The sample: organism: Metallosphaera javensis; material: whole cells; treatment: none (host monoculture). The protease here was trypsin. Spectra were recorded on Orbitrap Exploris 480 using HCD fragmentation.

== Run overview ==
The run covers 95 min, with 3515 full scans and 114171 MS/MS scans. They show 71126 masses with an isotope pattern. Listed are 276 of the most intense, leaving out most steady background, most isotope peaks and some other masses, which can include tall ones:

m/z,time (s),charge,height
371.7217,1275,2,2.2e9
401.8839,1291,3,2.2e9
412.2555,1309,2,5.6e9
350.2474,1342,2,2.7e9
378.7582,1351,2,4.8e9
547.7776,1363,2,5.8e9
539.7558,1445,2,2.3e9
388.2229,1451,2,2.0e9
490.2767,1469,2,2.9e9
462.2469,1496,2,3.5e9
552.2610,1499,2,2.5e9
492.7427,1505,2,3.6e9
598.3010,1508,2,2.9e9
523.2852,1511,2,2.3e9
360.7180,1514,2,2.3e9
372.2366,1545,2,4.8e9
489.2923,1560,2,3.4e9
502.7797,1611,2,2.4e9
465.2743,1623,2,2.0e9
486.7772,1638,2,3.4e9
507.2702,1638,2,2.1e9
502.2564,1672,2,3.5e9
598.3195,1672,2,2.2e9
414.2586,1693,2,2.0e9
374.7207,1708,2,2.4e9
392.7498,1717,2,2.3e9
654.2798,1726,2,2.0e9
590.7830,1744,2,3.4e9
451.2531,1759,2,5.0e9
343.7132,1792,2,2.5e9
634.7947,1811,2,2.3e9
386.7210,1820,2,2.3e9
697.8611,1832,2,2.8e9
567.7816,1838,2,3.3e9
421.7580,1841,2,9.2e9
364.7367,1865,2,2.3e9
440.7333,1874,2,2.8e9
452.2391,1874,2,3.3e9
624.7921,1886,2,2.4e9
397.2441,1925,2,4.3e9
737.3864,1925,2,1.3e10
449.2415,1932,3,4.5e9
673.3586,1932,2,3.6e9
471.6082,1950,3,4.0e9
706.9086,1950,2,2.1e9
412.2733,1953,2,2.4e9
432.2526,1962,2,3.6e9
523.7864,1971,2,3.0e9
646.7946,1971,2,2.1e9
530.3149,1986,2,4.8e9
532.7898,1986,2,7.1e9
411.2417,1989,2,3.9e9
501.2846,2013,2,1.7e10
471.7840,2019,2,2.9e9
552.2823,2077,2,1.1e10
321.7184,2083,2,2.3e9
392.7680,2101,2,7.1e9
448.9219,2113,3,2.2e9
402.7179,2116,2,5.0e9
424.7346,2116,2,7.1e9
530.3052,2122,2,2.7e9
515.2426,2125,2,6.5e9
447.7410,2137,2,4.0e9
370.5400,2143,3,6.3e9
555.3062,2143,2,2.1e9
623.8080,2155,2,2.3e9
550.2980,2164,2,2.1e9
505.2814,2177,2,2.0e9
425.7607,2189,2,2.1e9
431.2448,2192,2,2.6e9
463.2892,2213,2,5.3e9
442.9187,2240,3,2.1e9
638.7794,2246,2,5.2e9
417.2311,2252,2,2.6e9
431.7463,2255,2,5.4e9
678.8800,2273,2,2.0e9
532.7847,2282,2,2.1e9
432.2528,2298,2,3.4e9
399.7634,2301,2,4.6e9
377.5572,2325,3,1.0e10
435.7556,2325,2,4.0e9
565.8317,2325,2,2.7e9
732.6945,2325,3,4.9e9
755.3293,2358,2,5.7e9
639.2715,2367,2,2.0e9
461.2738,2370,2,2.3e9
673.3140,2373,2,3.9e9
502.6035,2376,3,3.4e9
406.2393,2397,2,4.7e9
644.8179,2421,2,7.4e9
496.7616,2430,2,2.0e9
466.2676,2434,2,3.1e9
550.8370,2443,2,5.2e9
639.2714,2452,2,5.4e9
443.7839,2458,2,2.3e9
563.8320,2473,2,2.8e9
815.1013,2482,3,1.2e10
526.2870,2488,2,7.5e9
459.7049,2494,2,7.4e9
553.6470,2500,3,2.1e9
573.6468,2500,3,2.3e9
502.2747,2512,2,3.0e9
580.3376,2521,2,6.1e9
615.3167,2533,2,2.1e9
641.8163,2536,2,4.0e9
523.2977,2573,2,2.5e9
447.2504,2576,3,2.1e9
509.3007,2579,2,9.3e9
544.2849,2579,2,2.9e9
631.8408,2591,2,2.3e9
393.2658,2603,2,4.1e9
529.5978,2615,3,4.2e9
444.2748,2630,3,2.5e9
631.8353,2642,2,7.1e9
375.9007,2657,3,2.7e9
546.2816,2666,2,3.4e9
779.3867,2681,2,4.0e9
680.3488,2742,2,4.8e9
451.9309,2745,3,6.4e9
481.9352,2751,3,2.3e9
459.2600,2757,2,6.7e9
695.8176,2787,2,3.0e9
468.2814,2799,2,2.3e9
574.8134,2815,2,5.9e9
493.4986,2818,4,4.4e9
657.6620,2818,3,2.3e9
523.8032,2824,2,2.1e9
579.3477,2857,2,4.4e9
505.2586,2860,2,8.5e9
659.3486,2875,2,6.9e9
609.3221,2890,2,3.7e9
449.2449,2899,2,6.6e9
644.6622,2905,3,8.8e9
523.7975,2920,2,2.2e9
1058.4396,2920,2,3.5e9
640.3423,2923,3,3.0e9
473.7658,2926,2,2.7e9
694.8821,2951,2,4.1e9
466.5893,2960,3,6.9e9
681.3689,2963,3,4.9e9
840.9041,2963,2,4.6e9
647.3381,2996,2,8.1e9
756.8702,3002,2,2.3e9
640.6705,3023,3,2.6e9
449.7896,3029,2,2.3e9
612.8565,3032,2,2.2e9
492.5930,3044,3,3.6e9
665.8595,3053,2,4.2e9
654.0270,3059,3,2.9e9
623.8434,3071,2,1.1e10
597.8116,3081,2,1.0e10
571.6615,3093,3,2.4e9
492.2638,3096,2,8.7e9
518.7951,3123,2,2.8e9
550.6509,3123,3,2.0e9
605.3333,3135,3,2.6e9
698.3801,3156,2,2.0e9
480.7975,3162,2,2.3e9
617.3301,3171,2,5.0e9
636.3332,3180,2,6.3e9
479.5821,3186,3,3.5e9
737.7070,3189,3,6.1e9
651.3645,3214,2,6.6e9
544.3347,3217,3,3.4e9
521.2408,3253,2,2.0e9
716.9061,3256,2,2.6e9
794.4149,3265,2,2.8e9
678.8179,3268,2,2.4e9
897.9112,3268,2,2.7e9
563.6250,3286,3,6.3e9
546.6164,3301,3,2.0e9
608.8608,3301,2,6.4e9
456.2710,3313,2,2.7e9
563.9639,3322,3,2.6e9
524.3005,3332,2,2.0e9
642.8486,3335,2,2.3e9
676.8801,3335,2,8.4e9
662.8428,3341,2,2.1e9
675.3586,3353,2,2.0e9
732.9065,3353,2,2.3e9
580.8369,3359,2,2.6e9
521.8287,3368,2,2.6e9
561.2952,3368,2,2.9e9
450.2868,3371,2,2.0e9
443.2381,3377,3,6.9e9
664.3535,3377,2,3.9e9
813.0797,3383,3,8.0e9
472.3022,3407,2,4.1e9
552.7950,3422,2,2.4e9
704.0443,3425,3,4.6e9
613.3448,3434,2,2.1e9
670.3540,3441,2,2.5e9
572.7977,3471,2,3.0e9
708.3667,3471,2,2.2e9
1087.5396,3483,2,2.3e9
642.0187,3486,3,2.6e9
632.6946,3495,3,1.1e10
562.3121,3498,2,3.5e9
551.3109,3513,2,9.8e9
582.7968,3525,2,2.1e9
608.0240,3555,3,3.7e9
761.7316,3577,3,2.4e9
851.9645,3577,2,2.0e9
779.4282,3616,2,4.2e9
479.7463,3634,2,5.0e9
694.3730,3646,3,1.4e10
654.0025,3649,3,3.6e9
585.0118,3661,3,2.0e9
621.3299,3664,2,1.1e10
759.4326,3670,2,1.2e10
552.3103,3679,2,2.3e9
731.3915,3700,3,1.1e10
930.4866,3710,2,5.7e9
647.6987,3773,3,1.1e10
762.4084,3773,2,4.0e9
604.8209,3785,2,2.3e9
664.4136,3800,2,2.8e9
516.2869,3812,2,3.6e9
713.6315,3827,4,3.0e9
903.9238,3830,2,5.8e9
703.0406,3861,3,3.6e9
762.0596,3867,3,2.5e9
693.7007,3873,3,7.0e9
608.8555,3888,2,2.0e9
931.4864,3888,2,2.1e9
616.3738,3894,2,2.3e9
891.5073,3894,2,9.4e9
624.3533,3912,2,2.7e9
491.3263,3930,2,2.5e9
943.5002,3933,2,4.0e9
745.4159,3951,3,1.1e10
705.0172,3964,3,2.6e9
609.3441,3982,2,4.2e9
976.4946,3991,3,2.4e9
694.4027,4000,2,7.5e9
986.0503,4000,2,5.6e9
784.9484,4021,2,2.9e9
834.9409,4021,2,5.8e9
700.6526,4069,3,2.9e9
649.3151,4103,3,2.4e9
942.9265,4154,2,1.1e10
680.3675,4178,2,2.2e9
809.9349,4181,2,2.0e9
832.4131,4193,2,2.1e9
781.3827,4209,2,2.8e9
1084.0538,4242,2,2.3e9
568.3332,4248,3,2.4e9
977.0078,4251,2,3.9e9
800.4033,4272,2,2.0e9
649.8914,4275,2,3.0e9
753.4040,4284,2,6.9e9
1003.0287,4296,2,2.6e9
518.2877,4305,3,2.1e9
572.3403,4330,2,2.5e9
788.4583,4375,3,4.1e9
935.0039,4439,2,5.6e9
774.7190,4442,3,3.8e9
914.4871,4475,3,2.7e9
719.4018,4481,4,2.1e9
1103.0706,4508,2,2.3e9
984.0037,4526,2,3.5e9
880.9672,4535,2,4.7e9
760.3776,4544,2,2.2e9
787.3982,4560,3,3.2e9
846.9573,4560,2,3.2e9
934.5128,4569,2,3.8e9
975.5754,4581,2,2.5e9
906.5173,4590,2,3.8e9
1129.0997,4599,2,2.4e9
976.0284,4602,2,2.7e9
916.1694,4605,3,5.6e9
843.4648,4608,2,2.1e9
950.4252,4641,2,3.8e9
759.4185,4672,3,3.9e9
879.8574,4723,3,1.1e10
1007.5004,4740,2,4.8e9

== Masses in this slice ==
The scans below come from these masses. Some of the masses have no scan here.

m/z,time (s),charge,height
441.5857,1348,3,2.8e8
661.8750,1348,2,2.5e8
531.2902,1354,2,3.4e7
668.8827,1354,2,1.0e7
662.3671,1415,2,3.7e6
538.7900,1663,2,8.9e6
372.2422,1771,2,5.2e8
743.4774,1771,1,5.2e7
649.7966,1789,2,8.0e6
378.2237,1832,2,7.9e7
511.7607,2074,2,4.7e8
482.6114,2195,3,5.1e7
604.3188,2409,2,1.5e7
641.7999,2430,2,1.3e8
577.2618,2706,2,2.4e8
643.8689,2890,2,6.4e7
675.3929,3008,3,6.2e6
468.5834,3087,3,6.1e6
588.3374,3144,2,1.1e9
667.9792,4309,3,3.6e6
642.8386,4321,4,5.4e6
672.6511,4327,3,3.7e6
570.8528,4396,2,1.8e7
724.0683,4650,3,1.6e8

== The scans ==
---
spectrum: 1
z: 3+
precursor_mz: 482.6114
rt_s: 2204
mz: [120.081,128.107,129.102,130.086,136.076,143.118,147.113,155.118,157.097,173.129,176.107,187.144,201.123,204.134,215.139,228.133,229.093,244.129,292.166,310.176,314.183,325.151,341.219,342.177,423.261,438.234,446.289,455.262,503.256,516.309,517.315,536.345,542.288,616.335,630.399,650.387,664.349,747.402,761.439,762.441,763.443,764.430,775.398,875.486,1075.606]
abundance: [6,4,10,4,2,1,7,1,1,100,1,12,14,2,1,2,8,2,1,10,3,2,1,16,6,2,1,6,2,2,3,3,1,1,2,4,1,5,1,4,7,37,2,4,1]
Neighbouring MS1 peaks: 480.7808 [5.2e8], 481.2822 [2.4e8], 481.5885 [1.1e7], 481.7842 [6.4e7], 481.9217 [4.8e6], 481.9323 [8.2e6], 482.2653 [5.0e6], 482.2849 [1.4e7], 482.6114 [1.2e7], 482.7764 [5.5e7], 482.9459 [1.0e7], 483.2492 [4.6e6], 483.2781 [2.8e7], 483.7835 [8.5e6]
Identified fragments:
| m/z | ion |
|---|---|
| 147.113 | y1 +K |
| 875.486 | y8 |
| 1075.606 | y10 +SI |
| 215.139 | b2 +TI |
| 129.102 | y1-H2O |
| 130.086 | y1-NH3 |
| 187.144 | a2 |
Putative peptide: TIGVSIGDEVTVKK
ID confidence: 0.90
Likely also present: SINNLLYK, 2+, precursor 482.78. Ions: b2 201.123, y2 310.176, y3 423.261, y4 536.345, y5 650.387, y6 764.430

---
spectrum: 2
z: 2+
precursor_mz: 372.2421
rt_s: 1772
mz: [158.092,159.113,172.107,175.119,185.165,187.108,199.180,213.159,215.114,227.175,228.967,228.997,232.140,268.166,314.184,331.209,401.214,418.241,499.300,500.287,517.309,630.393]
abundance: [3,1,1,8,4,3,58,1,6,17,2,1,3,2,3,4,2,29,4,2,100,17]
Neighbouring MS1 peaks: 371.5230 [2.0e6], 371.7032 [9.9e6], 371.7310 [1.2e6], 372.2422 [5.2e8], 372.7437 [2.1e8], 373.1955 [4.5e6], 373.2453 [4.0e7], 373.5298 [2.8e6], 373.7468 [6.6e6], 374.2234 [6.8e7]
Identified fragments:
| m/z | ion |
|---|---|
| 175.119 | y1 +R |
| 232.140 | y2 +G |
| 331.209 | y3 +V |
| 418.241 | y4 +S |
| 517.309 | y5 +V |
| 630.393 | y6 +I |
| 227.175 | b2 +II |
| 158.092 | y1-NH3 |
| 215.114 | y2-NH3 |
| 314.184 | y3-NH3 |
| 401.214 | y4-NH3 |
| 499.300 | y5-H2O |
| 500.287 | y5-NH3 |
| 199.180 | a2 |
| 159.113 | internal VS-CO |
| 185.165 | internal IV-CO |
| 187.108 | internal VS |
| 213.159 | internal IV |
Putative peptide: IIVSVGR
ID confidence: 0.99

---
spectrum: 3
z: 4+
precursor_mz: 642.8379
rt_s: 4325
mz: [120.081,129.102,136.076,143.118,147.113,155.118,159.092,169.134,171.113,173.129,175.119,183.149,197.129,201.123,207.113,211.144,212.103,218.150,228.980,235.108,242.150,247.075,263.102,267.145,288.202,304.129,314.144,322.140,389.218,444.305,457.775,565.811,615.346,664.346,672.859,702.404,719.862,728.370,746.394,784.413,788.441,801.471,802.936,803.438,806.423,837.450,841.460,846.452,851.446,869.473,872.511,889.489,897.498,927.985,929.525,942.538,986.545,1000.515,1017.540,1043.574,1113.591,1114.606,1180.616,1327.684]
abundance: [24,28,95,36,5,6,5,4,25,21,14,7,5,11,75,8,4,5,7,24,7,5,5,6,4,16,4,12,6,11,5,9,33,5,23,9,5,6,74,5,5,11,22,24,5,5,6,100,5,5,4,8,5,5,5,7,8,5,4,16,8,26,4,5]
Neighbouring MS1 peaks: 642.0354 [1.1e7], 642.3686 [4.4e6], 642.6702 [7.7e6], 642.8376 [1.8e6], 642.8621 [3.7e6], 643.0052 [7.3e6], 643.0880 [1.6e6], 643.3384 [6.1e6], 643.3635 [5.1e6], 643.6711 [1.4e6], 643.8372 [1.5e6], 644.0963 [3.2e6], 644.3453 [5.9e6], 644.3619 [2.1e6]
Identified fragments:
| m/z | ion |
|---|---|
| 175.119 | y1 +R |
| 788.441 | y6 |
| 889.489 | y7 +T |
| 1017.540 | y8 +Q |
| 1180.616 | y9 +Y |
| 1327.684 | y10 +F |
| 664.346 | y10 2+ |
| 728.370 | y11 2+ +Q |
| 869.473 | b8 |
| 1000.515 | b9 +M |
| 1113.591 | b10 +I |
| 719.862 | y11-NH3 2+ |
| 211.144 | b2-NH3 |
| 851.446 | b8-H2O |
| 389.218 | internal IQF |
| 120.081 | imm. F |
| 136.076 | imm. Y |
| 159.092 | imm. W |
Putative peptide: VKPSLSQEMIQFYQTWIDKAR
ID confidence: 0.90
Likely also present: AVAGGGAVEIEIAK, 2+, precursor 642.86. Ions: y1 147.113, b2 171.113, y2 218.150, b3 242.150, y6 702.404, y7 801.471, y8 872.511, y9 929.525, y10 986.545, y11 1043.574, y12 1114.606

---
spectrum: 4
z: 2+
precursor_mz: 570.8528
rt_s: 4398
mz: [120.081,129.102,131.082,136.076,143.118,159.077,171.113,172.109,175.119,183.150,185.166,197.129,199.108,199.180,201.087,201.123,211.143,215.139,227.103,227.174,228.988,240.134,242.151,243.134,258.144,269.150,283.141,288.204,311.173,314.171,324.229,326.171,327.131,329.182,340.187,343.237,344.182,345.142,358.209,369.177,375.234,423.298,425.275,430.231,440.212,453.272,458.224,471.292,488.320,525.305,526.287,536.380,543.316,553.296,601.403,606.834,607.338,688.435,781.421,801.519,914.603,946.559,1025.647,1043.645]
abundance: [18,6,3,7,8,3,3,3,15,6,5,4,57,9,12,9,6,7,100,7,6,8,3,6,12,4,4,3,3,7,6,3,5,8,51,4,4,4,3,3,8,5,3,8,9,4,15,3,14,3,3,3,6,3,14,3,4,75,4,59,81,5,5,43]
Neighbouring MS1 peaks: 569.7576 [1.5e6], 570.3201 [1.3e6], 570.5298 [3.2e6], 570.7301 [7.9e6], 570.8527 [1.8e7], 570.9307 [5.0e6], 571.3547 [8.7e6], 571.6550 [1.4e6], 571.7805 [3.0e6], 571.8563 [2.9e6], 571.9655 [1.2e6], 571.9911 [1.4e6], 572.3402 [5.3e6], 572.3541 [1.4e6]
Identified fragments:
| m/z | ion |
|---|---|
| 175.119 | y1 +R |
| 288.204 | y2 +L |
| 375.234 | y3 +S |
| 488.320 | y4 +L |
| 601.403 | y5 +L |
| 688.435 | y6 +S |
| 801.519 | y7 +L |
| 914.603 | y8 +L |
| 1043.645 | y9 +E |
| 227.103 | b2 +PE |
| 340.187 | b3 +L |
| 453.272 | b4 +L |
| 358.209 | y3-NH3 |
| 471.292 | y4-NH3 |
| 199.108 | a2 |
| 425.275 | a4 |
| 199.180 | internal LL-CO |
| 201.123 | internal LS |
| 215.139 | internal EL-CO |
| 227.174 | internal LL |
| 243.134 | internal EL |
Putative peptide: PELLSLLSLR
ID confidence: 0.99

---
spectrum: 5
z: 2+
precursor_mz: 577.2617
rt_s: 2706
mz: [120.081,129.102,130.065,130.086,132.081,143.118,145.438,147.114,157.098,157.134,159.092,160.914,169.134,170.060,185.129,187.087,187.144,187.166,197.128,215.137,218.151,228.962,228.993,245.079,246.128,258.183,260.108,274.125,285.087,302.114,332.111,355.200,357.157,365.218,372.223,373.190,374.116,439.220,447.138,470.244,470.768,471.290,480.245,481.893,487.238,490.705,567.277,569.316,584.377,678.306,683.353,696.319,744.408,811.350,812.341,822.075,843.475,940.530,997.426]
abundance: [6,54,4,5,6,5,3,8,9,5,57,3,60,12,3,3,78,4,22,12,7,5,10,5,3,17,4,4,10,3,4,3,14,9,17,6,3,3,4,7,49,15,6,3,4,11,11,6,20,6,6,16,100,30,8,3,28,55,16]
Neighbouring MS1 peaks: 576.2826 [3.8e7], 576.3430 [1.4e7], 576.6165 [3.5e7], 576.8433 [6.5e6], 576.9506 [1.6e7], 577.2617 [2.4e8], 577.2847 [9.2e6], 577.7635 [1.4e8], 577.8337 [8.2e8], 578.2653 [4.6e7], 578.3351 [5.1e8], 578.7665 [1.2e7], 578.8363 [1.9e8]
Identified fragments:
| m/z | ion |
|---|---|
| 147.114 | y1 +K |
| 218.151 | y2 +A |
| 365.218 | y3 +F |
| 480.245 | y4 +D |
| 567.277 | y5 +S |
| 696.319 | y6 +E |
| 811.350 | y7 +D |
| 997.426 | y8 +W |
| 157.098 | b2 +GV |
| 130.086 | y1-NH3 |
| 678.306 | y6-H2O |
| 490.705 | y8-NH3 2+ |
| 129.102 | a2 |
| 332.111 | internal DES |
| 447.138 | internal DESD |
| 120.081 | imm. F |
| 159.092 | imm. W |
Putative peptide: GVWDESDFAK
ID confidence: 0.99

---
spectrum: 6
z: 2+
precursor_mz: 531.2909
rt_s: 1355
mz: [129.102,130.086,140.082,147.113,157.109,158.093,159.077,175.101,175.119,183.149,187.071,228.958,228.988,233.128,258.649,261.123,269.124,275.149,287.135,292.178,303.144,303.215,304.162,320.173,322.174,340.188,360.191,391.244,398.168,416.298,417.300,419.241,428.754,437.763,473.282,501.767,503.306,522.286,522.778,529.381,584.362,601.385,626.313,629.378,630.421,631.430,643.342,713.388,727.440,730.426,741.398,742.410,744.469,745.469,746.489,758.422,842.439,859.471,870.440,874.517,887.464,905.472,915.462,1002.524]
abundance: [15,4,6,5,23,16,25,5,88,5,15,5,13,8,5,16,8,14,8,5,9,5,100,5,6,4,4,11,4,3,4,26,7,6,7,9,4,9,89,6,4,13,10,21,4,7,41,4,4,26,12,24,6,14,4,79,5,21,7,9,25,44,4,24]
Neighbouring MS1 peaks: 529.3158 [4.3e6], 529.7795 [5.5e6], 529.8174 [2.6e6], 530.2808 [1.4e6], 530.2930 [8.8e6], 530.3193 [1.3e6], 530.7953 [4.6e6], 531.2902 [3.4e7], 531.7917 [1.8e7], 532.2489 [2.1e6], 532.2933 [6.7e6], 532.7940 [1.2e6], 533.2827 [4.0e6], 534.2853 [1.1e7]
Identified fragments:
| m/z | ion |
|---|---|
| 175.119 | y1 +R |
| 304.162 | y2 +E |
| 643.342 | y5 +PIE |
| 322.174 | y5 2+ |
| 742.410 | y6 +V |
| 905.472 | y7 +Y |
| 320.173 | b2 +RY |
| 419.241 | b3 +V |
| 258.649 | b4 2+ +P |
| 629.378 | b5 +I |
| 758.422 | b6 +E |
| 887.464 | b7 +E |
| 157.109 | y1-H2O |
| 158.093 | y1-NH3 |
| 287.135 | y2-NH3 |
| 626.313 | y5-NH3 |
| 303.144 | b2-NH3 |
| 741.398 | b6-NH3 |
| 870.440 | b7-NH3 |
| 292.178 | a2 |
| 391.244 | a3 |
| 601.385 | a5 |
| 730.426 | a6 |
| 859.471 | a7 |
| 522.286 | precursor-H2O 2+ |
| 522.778 | precursor-NH3 2+ |
| 340.188 | internal PIE |
| 360.191 | internal YVP |
Putative peptide: RYVPIEER
ID confidence: 0.99

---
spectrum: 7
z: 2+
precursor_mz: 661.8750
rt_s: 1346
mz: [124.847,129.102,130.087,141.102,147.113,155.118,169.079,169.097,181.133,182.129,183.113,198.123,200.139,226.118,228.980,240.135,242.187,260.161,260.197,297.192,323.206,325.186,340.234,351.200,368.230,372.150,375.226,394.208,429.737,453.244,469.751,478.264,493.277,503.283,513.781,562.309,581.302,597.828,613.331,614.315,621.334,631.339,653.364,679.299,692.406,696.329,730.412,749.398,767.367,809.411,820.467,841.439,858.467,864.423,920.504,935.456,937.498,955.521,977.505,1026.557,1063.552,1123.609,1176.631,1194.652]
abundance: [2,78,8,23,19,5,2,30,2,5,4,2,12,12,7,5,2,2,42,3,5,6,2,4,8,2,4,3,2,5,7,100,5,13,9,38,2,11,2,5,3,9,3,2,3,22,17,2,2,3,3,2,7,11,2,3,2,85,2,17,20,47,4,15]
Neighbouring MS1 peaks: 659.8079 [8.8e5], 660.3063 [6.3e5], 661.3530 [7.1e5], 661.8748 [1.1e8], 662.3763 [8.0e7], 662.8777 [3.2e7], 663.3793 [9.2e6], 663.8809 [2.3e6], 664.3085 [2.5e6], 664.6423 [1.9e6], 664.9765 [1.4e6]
Identified fragments:
| m/z | ion |
|---|---|
| 147.113 | y1 +K |
| 260.197 | y2 +L |
| 375.226 | y3 +D |
| 503.283 | y5 +GA |
| 631.339 | y6 +Q |
| 730.412 | y7 +V |
| 858.467 | y8 +Q |
| 429.737 | y8 2+ |
| 955.521 | y9 +P |
| 478.264 | y9 2+ |
| 1026.557 | y10 +A |
| 513.781 | y10 2+ |
| 1123.609 | y11 +P |
| 562.309 | y11 2+ |
| 1194.652 | y12 +A |
| 597.828 | y12 2+ |
| 200.139 | b2 +KA |
| 297.192 | b3 +P |
| 368.230 | b4 +A |
| 692.406 | b7 +PQV |
| 820.467 | b8 +Q |
| 1063.552 | b11 +GAD |
| 1176.631 | b12 +L |
| 129.102 | y1-H2O |
| 130.087 | y1-NH3 |
| 242.187 | y2-H2O |
| 613.331 | y6-H2O |
| 614.315 | y6-NH3 |
| 841.439 | y8-NH3 |
| 469.751 | y9-NH3 2+ |
| 182.129 | b2-H2O |
| 183.113 | b2-NH3 |
| 351.200 | b4-NH3 |
| 340.234 | a4 |
| 653.364 | precursor-NH3 2+ |
| 141.102 | internal AP-CO |
| 169.097 | internal AP |
| 198.123 | internal PQ-CO |
| 226.118 | internal PQ |
| 240.135 | internal APA |
| 325.186 | internal PQV |
| 372.150 | internal QGAD |
| 394.208 | internal PAPQ |
| 453.244 | internal PQVQ |
| 493.277 | internal PAPQV |
| 581.302 | internal PQVQGA |
| 621.334 | internal PAPQVQ |
Putative peptide: KAPAPQVQGADLK
ID confidence: 0.99

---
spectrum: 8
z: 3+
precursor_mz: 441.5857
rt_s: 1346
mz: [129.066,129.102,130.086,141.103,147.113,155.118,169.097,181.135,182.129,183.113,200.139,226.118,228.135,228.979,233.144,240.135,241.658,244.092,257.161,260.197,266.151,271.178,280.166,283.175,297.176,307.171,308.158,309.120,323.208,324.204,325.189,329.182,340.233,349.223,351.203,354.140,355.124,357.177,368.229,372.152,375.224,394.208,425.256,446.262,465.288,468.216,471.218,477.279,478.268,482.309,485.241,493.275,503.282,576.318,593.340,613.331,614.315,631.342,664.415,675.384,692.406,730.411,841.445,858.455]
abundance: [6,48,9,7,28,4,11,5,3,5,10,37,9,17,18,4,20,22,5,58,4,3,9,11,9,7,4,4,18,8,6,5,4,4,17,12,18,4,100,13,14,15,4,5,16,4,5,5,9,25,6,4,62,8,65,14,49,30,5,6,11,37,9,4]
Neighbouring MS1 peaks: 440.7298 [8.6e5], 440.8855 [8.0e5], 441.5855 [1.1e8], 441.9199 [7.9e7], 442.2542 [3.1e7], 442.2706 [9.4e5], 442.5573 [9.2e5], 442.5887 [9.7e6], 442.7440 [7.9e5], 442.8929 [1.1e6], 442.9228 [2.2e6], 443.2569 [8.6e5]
Same neutral mass as scan 7, at another charge and at about the same time. Shared peaks include that scan's b7, y1, y2, y3, y5, y6, y7 and y9 2+.
Identified fragments:
| m/z | ion |
|---|---|
| 147.113 | y1 +K |
| 260.197 | y2 +L |
| 375.224 | y3 +D |
| 446.262 | y4 +A |
| 503.282 | y5 +G |
| 631.342 | y6 +Q |
| 730.411 | y7 +V |
| 478.268 | y9 2+ +PQ |
| 200.139 | b2 +KA |
| 368.229 | b4 +PA |
| 233.144 | b5 2+ +P |
| 593.340 | b6 +Q |
| 297.176 | b6 2+ |
| 692.406 | b7 +V |
| 129.102 | y1-H2O |
| 130.086 | y1-NH3 |
| 613.331 | y6-H2O |
| 614.315 | y6-NH3 |
| 307.171 | y6-H2O 2+ |
| 841.445 | y8-NH3 |
| 182.129 | b2-H2O |
| 183.113 | b2-NH3 |
| 280.166 | b3-NH3 |
| 351.203 | b4-NH3 |
| 576.318 | b6-NH3 |
| 675.384 | b7-NH3 |
| 340.233 | a4 |
| 664.415 | a7 |
| 129.066 | internal GA |
| 141.103 | internal AP-CO |
| 169.097 | internal AP |
| 226.118 | internal PQ |
| 228.135 | internal QV |
| 240.135 | internal APA |
| 244.092 | internal GAD |
| 266.151 | internal PAP |
| 325.189 | internal PQV |
| 357.177 | internal GADL |
| 372.152 | internal QGAD |
| 394.208 | internal PAPQ |
| 493.275 | internal PAPQV |
Putative peptide: KAPAPQVQGADLK
ID confidence: 0.99

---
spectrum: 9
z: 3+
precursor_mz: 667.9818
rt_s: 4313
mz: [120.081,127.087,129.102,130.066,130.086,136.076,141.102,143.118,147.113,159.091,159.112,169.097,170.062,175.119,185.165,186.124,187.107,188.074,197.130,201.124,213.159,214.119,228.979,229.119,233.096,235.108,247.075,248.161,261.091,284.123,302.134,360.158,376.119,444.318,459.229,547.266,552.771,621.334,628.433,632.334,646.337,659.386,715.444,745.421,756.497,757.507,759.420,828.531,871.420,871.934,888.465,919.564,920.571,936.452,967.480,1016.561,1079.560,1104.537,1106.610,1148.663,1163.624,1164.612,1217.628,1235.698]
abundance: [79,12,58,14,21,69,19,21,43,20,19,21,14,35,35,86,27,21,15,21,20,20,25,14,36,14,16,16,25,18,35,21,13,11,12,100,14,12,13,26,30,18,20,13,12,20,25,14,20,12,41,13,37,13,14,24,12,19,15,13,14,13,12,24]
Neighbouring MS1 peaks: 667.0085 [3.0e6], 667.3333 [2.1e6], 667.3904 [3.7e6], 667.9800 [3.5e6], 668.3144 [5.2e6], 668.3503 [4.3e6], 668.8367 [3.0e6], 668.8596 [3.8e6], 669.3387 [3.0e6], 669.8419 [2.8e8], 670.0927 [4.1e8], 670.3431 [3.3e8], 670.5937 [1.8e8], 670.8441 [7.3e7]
Identified fragments:
| m/z | ion |
|---|---|
| 175.119 | y1 +R |
| 547.266 | y5 |
| 646.337 | y6 +V |
| 759.420 | y7 +I |
| 888.465 | y8 +E |
| 1016.561 | y9 +K |
| 1163.624 | y10 +F |
| 871.420 | y15 2+ |
| 261.091 | b2 +ME |
| 376.119 | b3 +D |
| 1217.628 | y11-NH3 |
| 233.096 | a2 |
| 120.081 | imm. F |
Putative peptide: MEDFMNAFKEIVPSGMR
ID confidence: 0.99

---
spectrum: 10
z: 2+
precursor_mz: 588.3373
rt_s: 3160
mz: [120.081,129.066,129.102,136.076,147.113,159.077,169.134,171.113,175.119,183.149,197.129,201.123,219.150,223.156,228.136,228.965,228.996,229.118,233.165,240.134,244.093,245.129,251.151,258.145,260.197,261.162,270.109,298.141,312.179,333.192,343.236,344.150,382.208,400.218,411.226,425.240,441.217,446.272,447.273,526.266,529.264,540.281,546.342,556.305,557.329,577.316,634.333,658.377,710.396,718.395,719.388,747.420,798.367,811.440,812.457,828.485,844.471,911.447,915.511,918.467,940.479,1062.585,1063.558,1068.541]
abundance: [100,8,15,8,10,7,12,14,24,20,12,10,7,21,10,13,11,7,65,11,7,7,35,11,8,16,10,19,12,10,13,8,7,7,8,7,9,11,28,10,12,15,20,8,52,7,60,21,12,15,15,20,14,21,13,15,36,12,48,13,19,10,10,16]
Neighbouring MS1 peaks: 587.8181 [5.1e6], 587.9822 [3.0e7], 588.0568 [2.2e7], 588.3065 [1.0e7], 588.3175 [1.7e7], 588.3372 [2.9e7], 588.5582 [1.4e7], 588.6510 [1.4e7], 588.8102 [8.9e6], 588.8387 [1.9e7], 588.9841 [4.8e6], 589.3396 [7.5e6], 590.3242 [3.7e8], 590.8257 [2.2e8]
Identified fragments:
| m/z | ion |
|---|---|
| 175.119 | y1 +R |
| 312.179 | y2 +H |
| 844.471 | y6 |
| 915.511 | y7 +A |
| 1062.585 | y8 +F |
| 261.162 | b2 +IF |
| 233.165 | a2 |
| 120.081 | imm. F |
| 136.076 | imm. Y |
Putative peptide: IFAKYQLHR
ID confidence: 0.65
Likely also present: HLPVVEDQPLGMISAR, 3+, precursor 587.98. Ions: b2 251.151, y4 446.272, b4 447.273, b5 546.342, y5 577.316, y6 634.333, y7 747.420, b8 918.467

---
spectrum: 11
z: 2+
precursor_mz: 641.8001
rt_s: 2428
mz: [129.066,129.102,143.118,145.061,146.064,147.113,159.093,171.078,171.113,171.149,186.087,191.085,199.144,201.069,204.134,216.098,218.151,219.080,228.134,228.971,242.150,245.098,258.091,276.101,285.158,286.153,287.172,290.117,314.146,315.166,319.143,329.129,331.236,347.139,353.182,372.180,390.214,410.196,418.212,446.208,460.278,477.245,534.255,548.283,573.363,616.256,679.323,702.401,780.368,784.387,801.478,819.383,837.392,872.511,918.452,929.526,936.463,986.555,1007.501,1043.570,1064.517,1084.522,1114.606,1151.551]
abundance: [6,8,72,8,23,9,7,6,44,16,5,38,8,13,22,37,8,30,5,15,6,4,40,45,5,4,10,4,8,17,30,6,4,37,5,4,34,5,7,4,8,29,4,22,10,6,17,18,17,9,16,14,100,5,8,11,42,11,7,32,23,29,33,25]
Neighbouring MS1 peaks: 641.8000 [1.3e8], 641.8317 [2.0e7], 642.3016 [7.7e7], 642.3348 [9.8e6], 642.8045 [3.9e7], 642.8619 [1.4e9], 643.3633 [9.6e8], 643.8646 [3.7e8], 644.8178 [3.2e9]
Identified fragments:
| m/z | ion |
|---|---|
| 147.113 | y1 +K |
| 204.134 | y2 +G |
| 390.214 | y3 +W |
| 477.245 | y4 +S |
| 548.283 | y5 +A |
| 679.323 | y6 +M |
| 780.368 | y7 +T |
| 837.392 | y8 +G |
| 936.463 | y9 +V |
| 1007.501 | y10 +A |
| 1064.517 | y11 +G |
| 1151.551 | y12 +S |
| 219.080 | b2 +MS |
| 276.101 | b3 +G |
| 347.139 | b4 +A |
| 446.208 | b5 +V |
| 129.102 | y1-H2O |
| 819.383 | y8-H2O |
| 410.196 | y8-H2O 2+ |
| 918.452 | y9-H2O |
| 201.069 | b2-H2O |
| 258.091 | b3-H2O |
| 329.129 | b4-H2O |
| 191.085 | a2 |
| 319.143 | a4 |
| 418.212 | a5 |
| 129.066 | internal GA |
| 143.118 | internal AV-CO |
| 145.061 | internal SG |
| 171.113 | internal AV |
| 216.098 | internal SGA |
| 228.134 | internal GAV |
| 285.158 | internal GAVG |
| 290.117 | internal GTM |
| 315.166 | internal SGAV |
| 159.093 | imm. W |
Putative peptide: MSGAVGTMASWGK
ID confidence: 0.99

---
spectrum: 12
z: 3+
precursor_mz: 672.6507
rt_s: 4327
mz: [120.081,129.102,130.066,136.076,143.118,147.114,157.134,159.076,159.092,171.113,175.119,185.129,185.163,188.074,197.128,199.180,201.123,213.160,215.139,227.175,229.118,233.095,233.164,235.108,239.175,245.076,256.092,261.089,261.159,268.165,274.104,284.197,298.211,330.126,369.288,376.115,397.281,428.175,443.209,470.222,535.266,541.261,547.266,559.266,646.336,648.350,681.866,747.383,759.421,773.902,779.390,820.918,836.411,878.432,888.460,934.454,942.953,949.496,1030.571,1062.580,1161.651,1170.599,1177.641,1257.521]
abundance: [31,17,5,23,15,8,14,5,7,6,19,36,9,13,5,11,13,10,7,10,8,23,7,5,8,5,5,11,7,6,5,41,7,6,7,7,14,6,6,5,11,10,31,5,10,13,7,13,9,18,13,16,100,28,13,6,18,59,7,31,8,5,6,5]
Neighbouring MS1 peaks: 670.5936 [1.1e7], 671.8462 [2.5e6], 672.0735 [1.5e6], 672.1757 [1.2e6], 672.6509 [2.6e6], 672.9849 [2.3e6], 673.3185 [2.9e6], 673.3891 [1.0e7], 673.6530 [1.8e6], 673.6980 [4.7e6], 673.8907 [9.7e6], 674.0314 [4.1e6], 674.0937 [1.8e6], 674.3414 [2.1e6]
Compared with scan 9, the neutral mass is about 14.01 Da heavier. Shared peaks include scan 9's b2, b3, y1, y5, y6, y7 and y8. Shifted by that mass, divided by the ion's charge: scan 9's y9 to 1030.571, y10 to 1177.641, y15 2+ to 878.432.
Identified fragments:
| m/z | ion |
|---|---|
| 175.119 | y1 +R |
| 547.266 | y5 |
| 646.336 | y6 +V |
| 759.421 | y7 +I |
| 888.460 | y8 +E |
| 1030.571 | y9 +K[+14.0157] |
| 1177.641 | y10 +F |
| 681.866 | y12 2+ +NA |
| 747.383 | y13 2+ +M |
| 820.918 | y14 2+ +F |
| 878.432 | y15 2+ +D |
| 942.953 | y16 2+ +E |
| 261.089 | b2 +ME |
| 376.115 | b3 +D |
| 1257.521 | b10 |
| 233.095 | a2 |
| 120.081 | imm. F |
Putative peptide: MEDFMNAFK[+14.0157]EIVPSGMR
ID confidence: 0.90

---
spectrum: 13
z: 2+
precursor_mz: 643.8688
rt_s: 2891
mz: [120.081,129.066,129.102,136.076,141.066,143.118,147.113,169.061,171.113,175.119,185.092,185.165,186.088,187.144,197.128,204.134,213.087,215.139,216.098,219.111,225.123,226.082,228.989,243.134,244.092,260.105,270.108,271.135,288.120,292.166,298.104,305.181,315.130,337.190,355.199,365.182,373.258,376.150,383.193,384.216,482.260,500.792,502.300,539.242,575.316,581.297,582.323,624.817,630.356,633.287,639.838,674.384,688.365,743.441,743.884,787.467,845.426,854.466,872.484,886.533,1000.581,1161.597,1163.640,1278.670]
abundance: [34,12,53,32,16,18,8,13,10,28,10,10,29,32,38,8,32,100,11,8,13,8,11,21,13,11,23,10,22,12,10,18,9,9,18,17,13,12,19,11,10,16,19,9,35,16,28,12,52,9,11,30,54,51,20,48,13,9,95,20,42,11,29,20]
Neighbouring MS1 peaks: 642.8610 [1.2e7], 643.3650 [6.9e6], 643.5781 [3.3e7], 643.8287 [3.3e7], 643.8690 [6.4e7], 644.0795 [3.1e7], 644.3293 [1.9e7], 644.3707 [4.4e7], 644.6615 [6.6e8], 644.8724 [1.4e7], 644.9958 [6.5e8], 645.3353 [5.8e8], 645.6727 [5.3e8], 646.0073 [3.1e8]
Identified fragments:
| m/z | ion |
|---|---|
| 147.113 | y1 +K |
| 204.134 | y2 +G |
| 305.181 | y3 +T |
| 575.316 | y6 +GNV |
| 674.384 | y7 +V |
| 787.467 | y8 +L |
| 886.533 | y9 +V |
| 288.120 | b3 +EGT |
| 129.102 | y1-H2O |
| 169.061 | b2-H2O |
| 270.108 | b3-H2O |
| 383.193 | b4-H2O |
| 482.260 | b5-H2O |
Putative peptide: EGTLVLVGNVTGK
ID confidence: 0.99

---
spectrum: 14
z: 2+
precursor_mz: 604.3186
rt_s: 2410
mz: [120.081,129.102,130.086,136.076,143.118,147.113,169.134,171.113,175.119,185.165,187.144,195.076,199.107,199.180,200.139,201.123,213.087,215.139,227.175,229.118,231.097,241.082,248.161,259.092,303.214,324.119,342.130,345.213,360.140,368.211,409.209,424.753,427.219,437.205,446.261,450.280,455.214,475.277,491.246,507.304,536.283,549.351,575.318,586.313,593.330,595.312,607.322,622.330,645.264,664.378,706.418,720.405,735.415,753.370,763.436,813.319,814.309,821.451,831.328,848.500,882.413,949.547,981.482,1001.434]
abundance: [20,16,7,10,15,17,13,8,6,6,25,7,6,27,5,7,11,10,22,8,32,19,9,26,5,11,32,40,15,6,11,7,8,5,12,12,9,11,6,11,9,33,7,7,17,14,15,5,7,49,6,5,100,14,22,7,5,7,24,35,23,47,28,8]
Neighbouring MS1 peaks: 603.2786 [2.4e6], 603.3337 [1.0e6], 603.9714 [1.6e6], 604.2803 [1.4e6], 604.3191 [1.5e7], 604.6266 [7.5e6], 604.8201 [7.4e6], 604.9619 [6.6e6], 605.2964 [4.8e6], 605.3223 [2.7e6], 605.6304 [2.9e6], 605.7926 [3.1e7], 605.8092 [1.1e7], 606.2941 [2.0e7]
Identified fragments: nothing assigned
Putative peptide: no reliable match

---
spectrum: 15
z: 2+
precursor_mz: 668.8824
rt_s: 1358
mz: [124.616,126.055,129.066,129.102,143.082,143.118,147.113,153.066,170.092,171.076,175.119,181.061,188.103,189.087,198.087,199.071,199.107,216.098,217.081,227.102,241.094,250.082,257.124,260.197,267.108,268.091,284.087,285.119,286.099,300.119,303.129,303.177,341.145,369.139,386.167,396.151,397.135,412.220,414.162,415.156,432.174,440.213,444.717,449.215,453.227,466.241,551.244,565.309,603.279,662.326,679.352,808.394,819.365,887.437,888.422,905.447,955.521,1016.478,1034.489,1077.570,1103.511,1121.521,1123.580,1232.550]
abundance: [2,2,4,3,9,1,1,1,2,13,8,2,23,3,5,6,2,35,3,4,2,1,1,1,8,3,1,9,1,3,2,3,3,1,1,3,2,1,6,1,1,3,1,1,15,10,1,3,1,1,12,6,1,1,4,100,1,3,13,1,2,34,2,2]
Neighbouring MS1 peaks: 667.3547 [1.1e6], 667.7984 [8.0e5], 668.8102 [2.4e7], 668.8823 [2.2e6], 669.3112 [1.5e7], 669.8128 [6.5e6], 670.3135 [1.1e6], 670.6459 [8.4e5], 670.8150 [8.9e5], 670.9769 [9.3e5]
Identified fragments: nothing assigned
Putative peptide: not identified

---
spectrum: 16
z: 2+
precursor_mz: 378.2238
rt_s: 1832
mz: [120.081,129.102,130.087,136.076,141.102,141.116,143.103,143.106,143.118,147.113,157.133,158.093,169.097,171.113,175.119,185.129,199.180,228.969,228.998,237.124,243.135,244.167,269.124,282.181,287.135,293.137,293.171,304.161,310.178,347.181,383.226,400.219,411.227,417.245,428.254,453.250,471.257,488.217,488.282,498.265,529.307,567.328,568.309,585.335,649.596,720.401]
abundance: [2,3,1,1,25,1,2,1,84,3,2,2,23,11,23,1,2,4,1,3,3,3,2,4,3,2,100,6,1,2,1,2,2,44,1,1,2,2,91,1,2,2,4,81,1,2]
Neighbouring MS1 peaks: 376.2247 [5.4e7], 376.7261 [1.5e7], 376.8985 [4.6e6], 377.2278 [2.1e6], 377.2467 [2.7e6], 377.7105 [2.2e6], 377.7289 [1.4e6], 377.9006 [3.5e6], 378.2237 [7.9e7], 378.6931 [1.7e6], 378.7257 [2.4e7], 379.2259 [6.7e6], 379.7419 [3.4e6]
Identified fragments:
| m/z | ion |
|---|---|
| 175.119 | y1 +R |
| 304.161 | y2 +E |
| 417.245 | y3 +L |
| 488.282 | y4 +A |
| 585.335 | y5 +P |
| 293.171 | y5 2+ |
| 171.113 | b2 +GL |
| 158.093 | y1-NH3 |
| 287.135 | y2-NH3 |
| 400.219 | y3-NH3 |
| 471.257 | y4-NH3 |
| 567.328 | y5-H2O |
| 568.309 | y5-NH3 |
| 143.118 | a2 |
| 141.102 | internal PA-CO |
| 157.133 | internal AL-CO |
| 169.097 | internal PA |
| 185.129 | internal AL |
| 243.135 | internal LE |
| 282.181 | internal LPA |
| 411.227 | internal PALE |
Putative peptide: GLPALER
ID confidence: 0.95

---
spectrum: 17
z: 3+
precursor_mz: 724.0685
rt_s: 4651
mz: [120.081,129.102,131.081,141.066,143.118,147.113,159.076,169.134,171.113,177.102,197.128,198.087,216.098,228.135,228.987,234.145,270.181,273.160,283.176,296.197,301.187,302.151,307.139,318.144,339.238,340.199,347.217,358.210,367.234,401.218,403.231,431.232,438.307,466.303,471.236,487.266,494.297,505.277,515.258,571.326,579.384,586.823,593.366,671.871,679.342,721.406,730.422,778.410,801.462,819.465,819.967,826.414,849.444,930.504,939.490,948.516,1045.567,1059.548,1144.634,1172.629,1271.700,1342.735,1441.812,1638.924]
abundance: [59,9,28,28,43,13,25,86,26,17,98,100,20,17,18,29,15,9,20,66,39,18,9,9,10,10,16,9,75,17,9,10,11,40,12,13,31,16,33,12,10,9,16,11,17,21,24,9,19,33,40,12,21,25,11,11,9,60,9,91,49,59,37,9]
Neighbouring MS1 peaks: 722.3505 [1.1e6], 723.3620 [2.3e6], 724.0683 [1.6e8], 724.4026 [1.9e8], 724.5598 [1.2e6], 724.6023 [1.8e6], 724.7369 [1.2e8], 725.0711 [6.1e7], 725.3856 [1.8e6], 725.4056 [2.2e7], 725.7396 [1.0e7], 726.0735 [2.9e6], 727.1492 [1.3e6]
Identified fragments:
| m/z | ion |
|---|---|
| 147.113 | y1 +K |
| 234.145 | y2 +S |
| 494.297 | y4 +FL |
| 593.366 | y5 +V |
| 730.422 | y6 +H |
| 801.462 | y7 +A |
| 930.504 | y8 +E |
| 1059.548 | y9 +E |
| 1172.629 | y10 +I |
| 586.823 | y10 2+ |
| 1271.700 | y11 +V |
| 1342.735 | y12 +A |
| 671.871 | y12 2+ |
| 1441.812 | y13 +V |
| 721.406 | y13 2+ |
| 819.465 | y15 2+ +PV |
| 159.076 | b2 +GT |
| 216.098 | b3 +G |
| 129.102 | y1-H2O |
| 141.066 | b2-H2O |
| 198.087 | b3-H2O |
| 515.258 | b6-H2O |
| 131.081 | a2 |
| 143.118 | internal GL-CO |
| 169.134 | internal PV-CO |
| 171.113 | internal GL |
| 197.128 | internal PV |
| 228.135 | internal GLG |
| 270.181 | internal VVA |
| 296.197 | internal PVV |
| 302.151 | internal GFP |
| 367.234 | internal PVVA |
| 401.218 | internal GFPV |
| 466.303 | internal PVVAV |
| 579.384 | internal PVVAVI |
| 120.081 | imm. F |
| 819.967 | y15 2+ isotope |
Putative peptide: GTGLGFPVVAVIEEAHVFLSK
ID confidence: 0.99

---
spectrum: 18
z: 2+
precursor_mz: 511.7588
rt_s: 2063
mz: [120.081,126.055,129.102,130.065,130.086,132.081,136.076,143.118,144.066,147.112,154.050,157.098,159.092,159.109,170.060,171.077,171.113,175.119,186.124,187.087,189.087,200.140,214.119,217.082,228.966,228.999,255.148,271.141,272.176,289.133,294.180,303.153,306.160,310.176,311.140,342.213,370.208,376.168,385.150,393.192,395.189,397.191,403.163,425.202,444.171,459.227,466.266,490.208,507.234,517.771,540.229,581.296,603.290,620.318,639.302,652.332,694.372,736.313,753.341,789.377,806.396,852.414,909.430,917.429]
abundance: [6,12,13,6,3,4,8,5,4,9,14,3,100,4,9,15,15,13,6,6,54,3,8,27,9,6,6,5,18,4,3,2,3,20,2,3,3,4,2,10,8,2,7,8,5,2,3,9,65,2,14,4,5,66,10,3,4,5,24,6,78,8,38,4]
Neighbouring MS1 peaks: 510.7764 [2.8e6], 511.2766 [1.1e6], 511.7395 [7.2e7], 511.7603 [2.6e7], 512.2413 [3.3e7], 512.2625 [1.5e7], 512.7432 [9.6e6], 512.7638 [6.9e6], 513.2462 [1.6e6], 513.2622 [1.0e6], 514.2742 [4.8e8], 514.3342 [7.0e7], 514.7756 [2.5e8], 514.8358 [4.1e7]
Identified fragments:
| m/z | ion |
|---|---|
| 147.112 | y1 +K |
| 310.176 | y2 +Y |
| 425.202 | y3 +D |
| 540.229 | y4 +D |
| 639.302 | y5 +V |
| 753.341 | y6 +N |
| 852.414 | y7 +V |
| 909.430 | y8 +G |
| 171.113 | b2 +IG |
| 129.102 | y1-H2O |
| 130.086 | y1-NH3 |
| 736.313 | y6-NH3 |
| 466.266 | b5-NH3 |
| 581.296 | b6-NH3 |
| 143.118 | a2 |
| 271.141 | internal GVN |
| 370.208 | internal GVNV |
| 444.171 | internal NVDD |
| 136.076 | imm. Y |
Putative peptide: IGVNVDDYK
ID confidence: 0.99
Likely also present: SEWINSMR, 2+, precursor 511.74. Ions: y1 175.119, b2 217.082, y2 306.160, y3 393.192, b3 403.163, y4 507.234, y5 620.318, y6 806.396

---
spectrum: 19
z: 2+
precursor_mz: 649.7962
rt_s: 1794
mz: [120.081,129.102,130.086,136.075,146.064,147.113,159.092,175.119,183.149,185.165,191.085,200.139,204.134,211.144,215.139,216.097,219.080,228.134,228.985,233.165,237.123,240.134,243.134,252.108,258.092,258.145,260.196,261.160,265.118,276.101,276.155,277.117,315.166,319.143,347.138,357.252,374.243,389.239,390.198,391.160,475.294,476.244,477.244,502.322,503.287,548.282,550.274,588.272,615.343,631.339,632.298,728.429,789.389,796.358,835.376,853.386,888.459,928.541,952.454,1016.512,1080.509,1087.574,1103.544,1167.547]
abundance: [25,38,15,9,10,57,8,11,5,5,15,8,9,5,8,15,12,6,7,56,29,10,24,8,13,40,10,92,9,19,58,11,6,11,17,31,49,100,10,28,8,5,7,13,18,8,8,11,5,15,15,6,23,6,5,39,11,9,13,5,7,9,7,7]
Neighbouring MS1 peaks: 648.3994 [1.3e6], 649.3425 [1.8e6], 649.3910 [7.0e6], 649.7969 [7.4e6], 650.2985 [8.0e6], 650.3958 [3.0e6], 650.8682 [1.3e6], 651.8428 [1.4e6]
Compared with scan 11, this peptide measures about 15.99 Da heavier. The peaks in common include that scan's b2, b3, b4, y1, y2, y4 and y5. Shifted by that mass: that scan's y7 to 796.358, y8 to 853.386, y9 to 952.454, y11 to 1080.509, y12 to 1167.547.
Identified fragments:
| m/z | ion |
|---|---|
| 147.113 | y1 +K |
| 204.134 | y2 +G |
| 477.244 | y4 +SW |
| 548.282 | y5 +A |
| 796.358 | y7 +TM[+15.9949] |
| 853.386 | y8 +G |
| 952.454 | y9 +V |
| 1080.509 | y11 +GA |
| 1167.547 | y12 +S |
| 219.080 | b2 +MS |
| 276.101 | b3 +G |
| 347.138 | b4 +A |
| 129.102 | y1-H2O |
| 130.086 | y1-NH3 |
| 789.389 | y8-CH4SO |
| 835.376 | y8-H2O |
| 888.459 | y9-CH4SO |
| 1016.512 | y11-CH4SO |
| 1103.544 | y12-CH4SO |
| 258.092 | b3-H2O |
| 191.085 | a2 |
| 319.143 | a4 |
| 216.097 | internal SGA |
| 228.134 | internal GAV |
| 240.134 | internal VGT-H2O |
| 258.145 | internal VGT |
| 315.166 | internal SGAV |
| 159.092 | imm. W |
Putative peptide: MSGAVGTM[+15.9949]ASWGK
ID confidence: 0.99

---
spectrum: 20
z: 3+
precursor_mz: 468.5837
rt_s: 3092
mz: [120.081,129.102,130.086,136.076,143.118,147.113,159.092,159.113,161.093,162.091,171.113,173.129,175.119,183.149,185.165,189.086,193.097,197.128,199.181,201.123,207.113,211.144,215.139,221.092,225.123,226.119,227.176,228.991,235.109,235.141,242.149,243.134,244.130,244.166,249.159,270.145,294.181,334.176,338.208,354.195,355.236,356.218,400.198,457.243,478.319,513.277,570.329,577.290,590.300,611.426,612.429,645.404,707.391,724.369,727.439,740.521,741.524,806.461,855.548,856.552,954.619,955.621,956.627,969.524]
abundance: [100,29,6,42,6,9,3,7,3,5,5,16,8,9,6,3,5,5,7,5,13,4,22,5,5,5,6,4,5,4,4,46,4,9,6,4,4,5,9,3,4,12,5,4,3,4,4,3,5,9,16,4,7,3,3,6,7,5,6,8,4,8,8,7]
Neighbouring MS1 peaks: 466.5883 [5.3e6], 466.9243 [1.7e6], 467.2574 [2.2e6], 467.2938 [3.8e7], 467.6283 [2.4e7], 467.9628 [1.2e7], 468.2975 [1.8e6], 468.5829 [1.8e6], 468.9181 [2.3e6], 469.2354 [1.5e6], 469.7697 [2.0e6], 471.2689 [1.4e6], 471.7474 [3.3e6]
Identified fragments:
| m/z | ion |
|---|---|
| 147.113 | y1 +K |
| 294.181 | y2 +F |
| 457.243 | y3 +Y |
| 570.329 | y4 +L |
| 707.391 | y5 +H |
| 354.195 | y5 2+ |
| 806.461 | y6 +V |
| 969.524 | y7 +Y |
| 235.109 | b2 +FS |
| 129.102 | y1-H2O |
| 130.086 | y1-NH3 |
| 207.113 | a2 |
| 400.198 | internal YVH |
| 120.081 | imm. F |
| 136.076 | imm. Y |
Putative peptide: FSTVYVHLYFK
ID confidence: 0.98

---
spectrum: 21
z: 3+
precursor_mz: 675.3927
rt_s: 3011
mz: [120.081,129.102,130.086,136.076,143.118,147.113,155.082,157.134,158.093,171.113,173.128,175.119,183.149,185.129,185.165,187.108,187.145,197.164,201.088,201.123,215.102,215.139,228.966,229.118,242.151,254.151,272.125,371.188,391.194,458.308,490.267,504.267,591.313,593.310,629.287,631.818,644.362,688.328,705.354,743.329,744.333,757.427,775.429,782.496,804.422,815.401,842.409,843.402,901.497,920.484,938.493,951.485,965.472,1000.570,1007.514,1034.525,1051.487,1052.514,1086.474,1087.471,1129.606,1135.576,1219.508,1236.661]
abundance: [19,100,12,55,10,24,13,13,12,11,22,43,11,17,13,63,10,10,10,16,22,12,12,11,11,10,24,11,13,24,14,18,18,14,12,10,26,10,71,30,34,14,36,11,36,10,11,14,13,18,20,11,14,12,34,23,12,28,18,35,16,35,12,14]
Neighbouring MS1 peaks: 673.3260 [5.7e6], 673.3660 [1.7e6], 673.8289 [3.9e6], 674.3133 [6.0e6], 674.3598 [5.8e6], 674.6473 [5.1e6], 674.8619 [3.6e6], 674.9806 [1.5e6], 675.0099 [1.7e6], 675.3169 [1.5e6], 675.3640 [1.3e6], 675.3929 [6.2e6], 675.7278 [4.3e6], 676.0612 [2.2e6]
Identified fragments:
| m/z | ion |
|---|---|
| 147.113 | y1 +K |
| 644.362 | y6 |
| 901.497 | y8 +EK |
| 1000.570 | y9 +V |
| 1129.606 | y10 +E |
| 129.102 | y1-H2O |
| 130.086 | y1-NH3 |
| 201.123 | y2-NH3 |
Putative peptide: KIAVLDAALEVEKPEISAK
ID confidence: 0.85

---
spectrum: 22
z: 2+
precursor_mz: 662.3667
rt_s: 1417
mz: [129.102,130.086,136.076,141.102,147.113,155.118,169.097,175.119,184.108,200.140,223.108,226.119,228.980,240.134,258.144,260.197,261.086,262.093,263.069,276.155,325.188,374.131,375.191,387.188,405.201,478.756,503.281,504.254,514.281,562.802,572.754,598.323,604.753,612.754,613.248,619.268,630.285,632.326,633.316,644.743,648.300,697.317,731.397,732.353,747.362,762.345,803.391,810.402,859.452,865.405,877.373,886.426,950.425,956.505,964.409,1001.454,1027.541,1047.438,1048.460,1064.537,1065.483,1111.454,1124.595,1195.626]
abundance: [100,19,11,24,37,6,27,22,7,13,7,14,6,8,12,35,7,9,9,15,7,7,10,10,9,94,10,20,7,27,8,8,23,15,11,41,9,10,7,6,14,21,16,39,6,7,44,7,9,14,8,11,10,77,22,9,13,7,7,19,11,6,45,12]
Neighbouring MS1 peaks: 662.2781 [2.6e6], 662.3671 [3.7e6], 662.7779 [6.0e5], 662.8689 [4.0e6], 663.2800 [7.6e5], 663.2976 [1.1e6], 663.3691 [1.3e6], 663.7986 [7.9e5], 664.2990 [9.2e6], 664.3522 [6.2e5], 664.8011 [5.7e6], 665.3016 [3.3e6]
Against scan 7, this peptide measures about 0.98 Da heavier. Shared peaks include scan 7's b2, y1, y2 and y5. Shifted by that mass: that scan's b11 to 1064.537, y6 to 632.326, y7 to 731.397, y8 to 859.452, y9 to 956.505.
Identified fragments:
| m/z | ion |
|---|---|
| 147.113 | y1 +K |
| 260.197 | y2 +L |
| 503.281 | y5 +GAD |
| 632.326 | y6 +Q[+0.9840] |
| 731.397 | y7 +V |
| 859.452 | y8 +Q |
| 956.505 | y9 +P |
| 478.756 | y9 2+ |
| 1027.541 | y10 +A |
| 1124.595 | y11 +P |
| 562.802 | y11 2+ |
| 1195.626 | y12 +A |
| 598.323 | y12 2+ |
| 200.140 | b2 +KA |
| 1064.537 | b11 |
| 129.102 | y1-H2O |
| 130.086 | y1-NH3 |
| 240.134 | internal APA |
| 325.188 | internal PQV |
Putative peptide: KAPAPQVQ[+0.9840]GADLK
ID confidence: 0.98

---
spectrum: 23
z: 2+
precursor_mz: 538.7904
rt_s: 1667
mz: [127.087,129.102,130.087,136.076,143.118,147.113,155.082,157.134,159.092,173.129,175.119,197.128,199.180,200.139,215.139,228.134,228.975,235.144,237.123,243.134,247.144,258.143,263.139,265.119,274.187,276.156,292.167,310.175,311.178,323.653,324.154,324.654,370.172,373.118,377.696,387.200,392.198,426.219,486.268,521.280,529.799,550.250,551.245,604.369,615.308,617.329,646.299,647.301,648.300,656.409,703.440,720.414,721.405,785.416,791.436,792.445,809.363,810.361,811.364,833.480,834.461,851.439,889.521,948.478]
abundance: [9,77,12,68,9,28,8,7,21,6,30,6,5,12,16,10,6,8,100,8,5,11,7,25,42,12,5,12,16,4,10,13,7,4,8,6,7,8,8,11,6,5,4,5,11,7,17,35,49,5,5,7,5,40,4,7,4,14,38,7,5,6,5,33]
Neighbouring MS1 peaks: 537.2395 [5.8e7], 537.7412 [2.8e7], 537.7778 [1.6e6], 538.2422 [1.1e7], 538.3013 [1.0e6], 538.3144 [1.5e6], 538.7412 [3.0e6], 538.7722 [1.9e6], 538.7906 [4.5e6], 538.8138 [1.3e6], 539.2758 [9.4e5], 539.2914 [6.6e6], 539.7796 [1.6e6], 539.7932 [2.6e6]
Identified fragments:
| m/z | ion |
|---|---|
| 175.119 | y1 +R |
| 387.200 | y3 +PD |
| 486.268 | y4 +V |
| 615.308 | y5 +E |
| 785.416 | y7 +GI |
| 948.478 | y8 +Y |
| 292.167 | b2 +KY |
| 370.172 | y3-NH3 |
| 136.076 | imm. Y |
Putative peptide: KYGIEVPDR
ID confidence: 0.99

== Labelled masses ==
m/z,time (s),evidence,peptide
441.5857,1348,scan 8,KAPAPQVQGADLK
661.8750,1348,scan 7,KAPAPQVQGADLK
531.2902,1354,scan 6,RYVPIEER
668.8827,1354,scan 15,unlabelled
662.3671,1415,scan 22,KAPAPQVQ[+0.9840]GADLK
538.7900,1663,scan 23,KYGIEVPDR
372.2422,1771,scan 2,IIVSVGR
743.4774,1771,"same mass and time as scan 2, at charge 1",IIVSVGR
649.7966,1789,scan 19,MSGAVGTM[+15.9949]ASWGK
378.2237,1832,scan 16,GLPALER
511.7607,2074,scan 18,IGVNVDDYK
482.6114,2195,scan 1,TIGVSIGDEVTVKK
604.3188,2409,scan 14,unlabelled
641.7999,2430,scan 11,MSGAVGTMASWGK
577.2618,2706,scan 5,GVWDESDFAK
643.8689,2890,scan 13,EGTLVLVGNVTGK
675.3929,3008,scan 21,KIAVLDAALEVEKPEISAK
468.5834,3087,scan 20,FSTVYVHLYFK
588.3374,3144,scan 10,IFAKYQLHR (uncertain)
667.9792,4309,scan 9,MEDFMNAFKEIVPSGMR
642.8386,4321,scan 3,VKPSLSQEMIQFYQTWIDKAR
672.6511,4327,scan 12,MEDFMNAFK[+14.0157]EIVPSGMR
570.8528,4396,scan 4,PELLSLLSLR
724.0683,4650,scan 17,GTGLGFPVVAVIEEAHVFLSK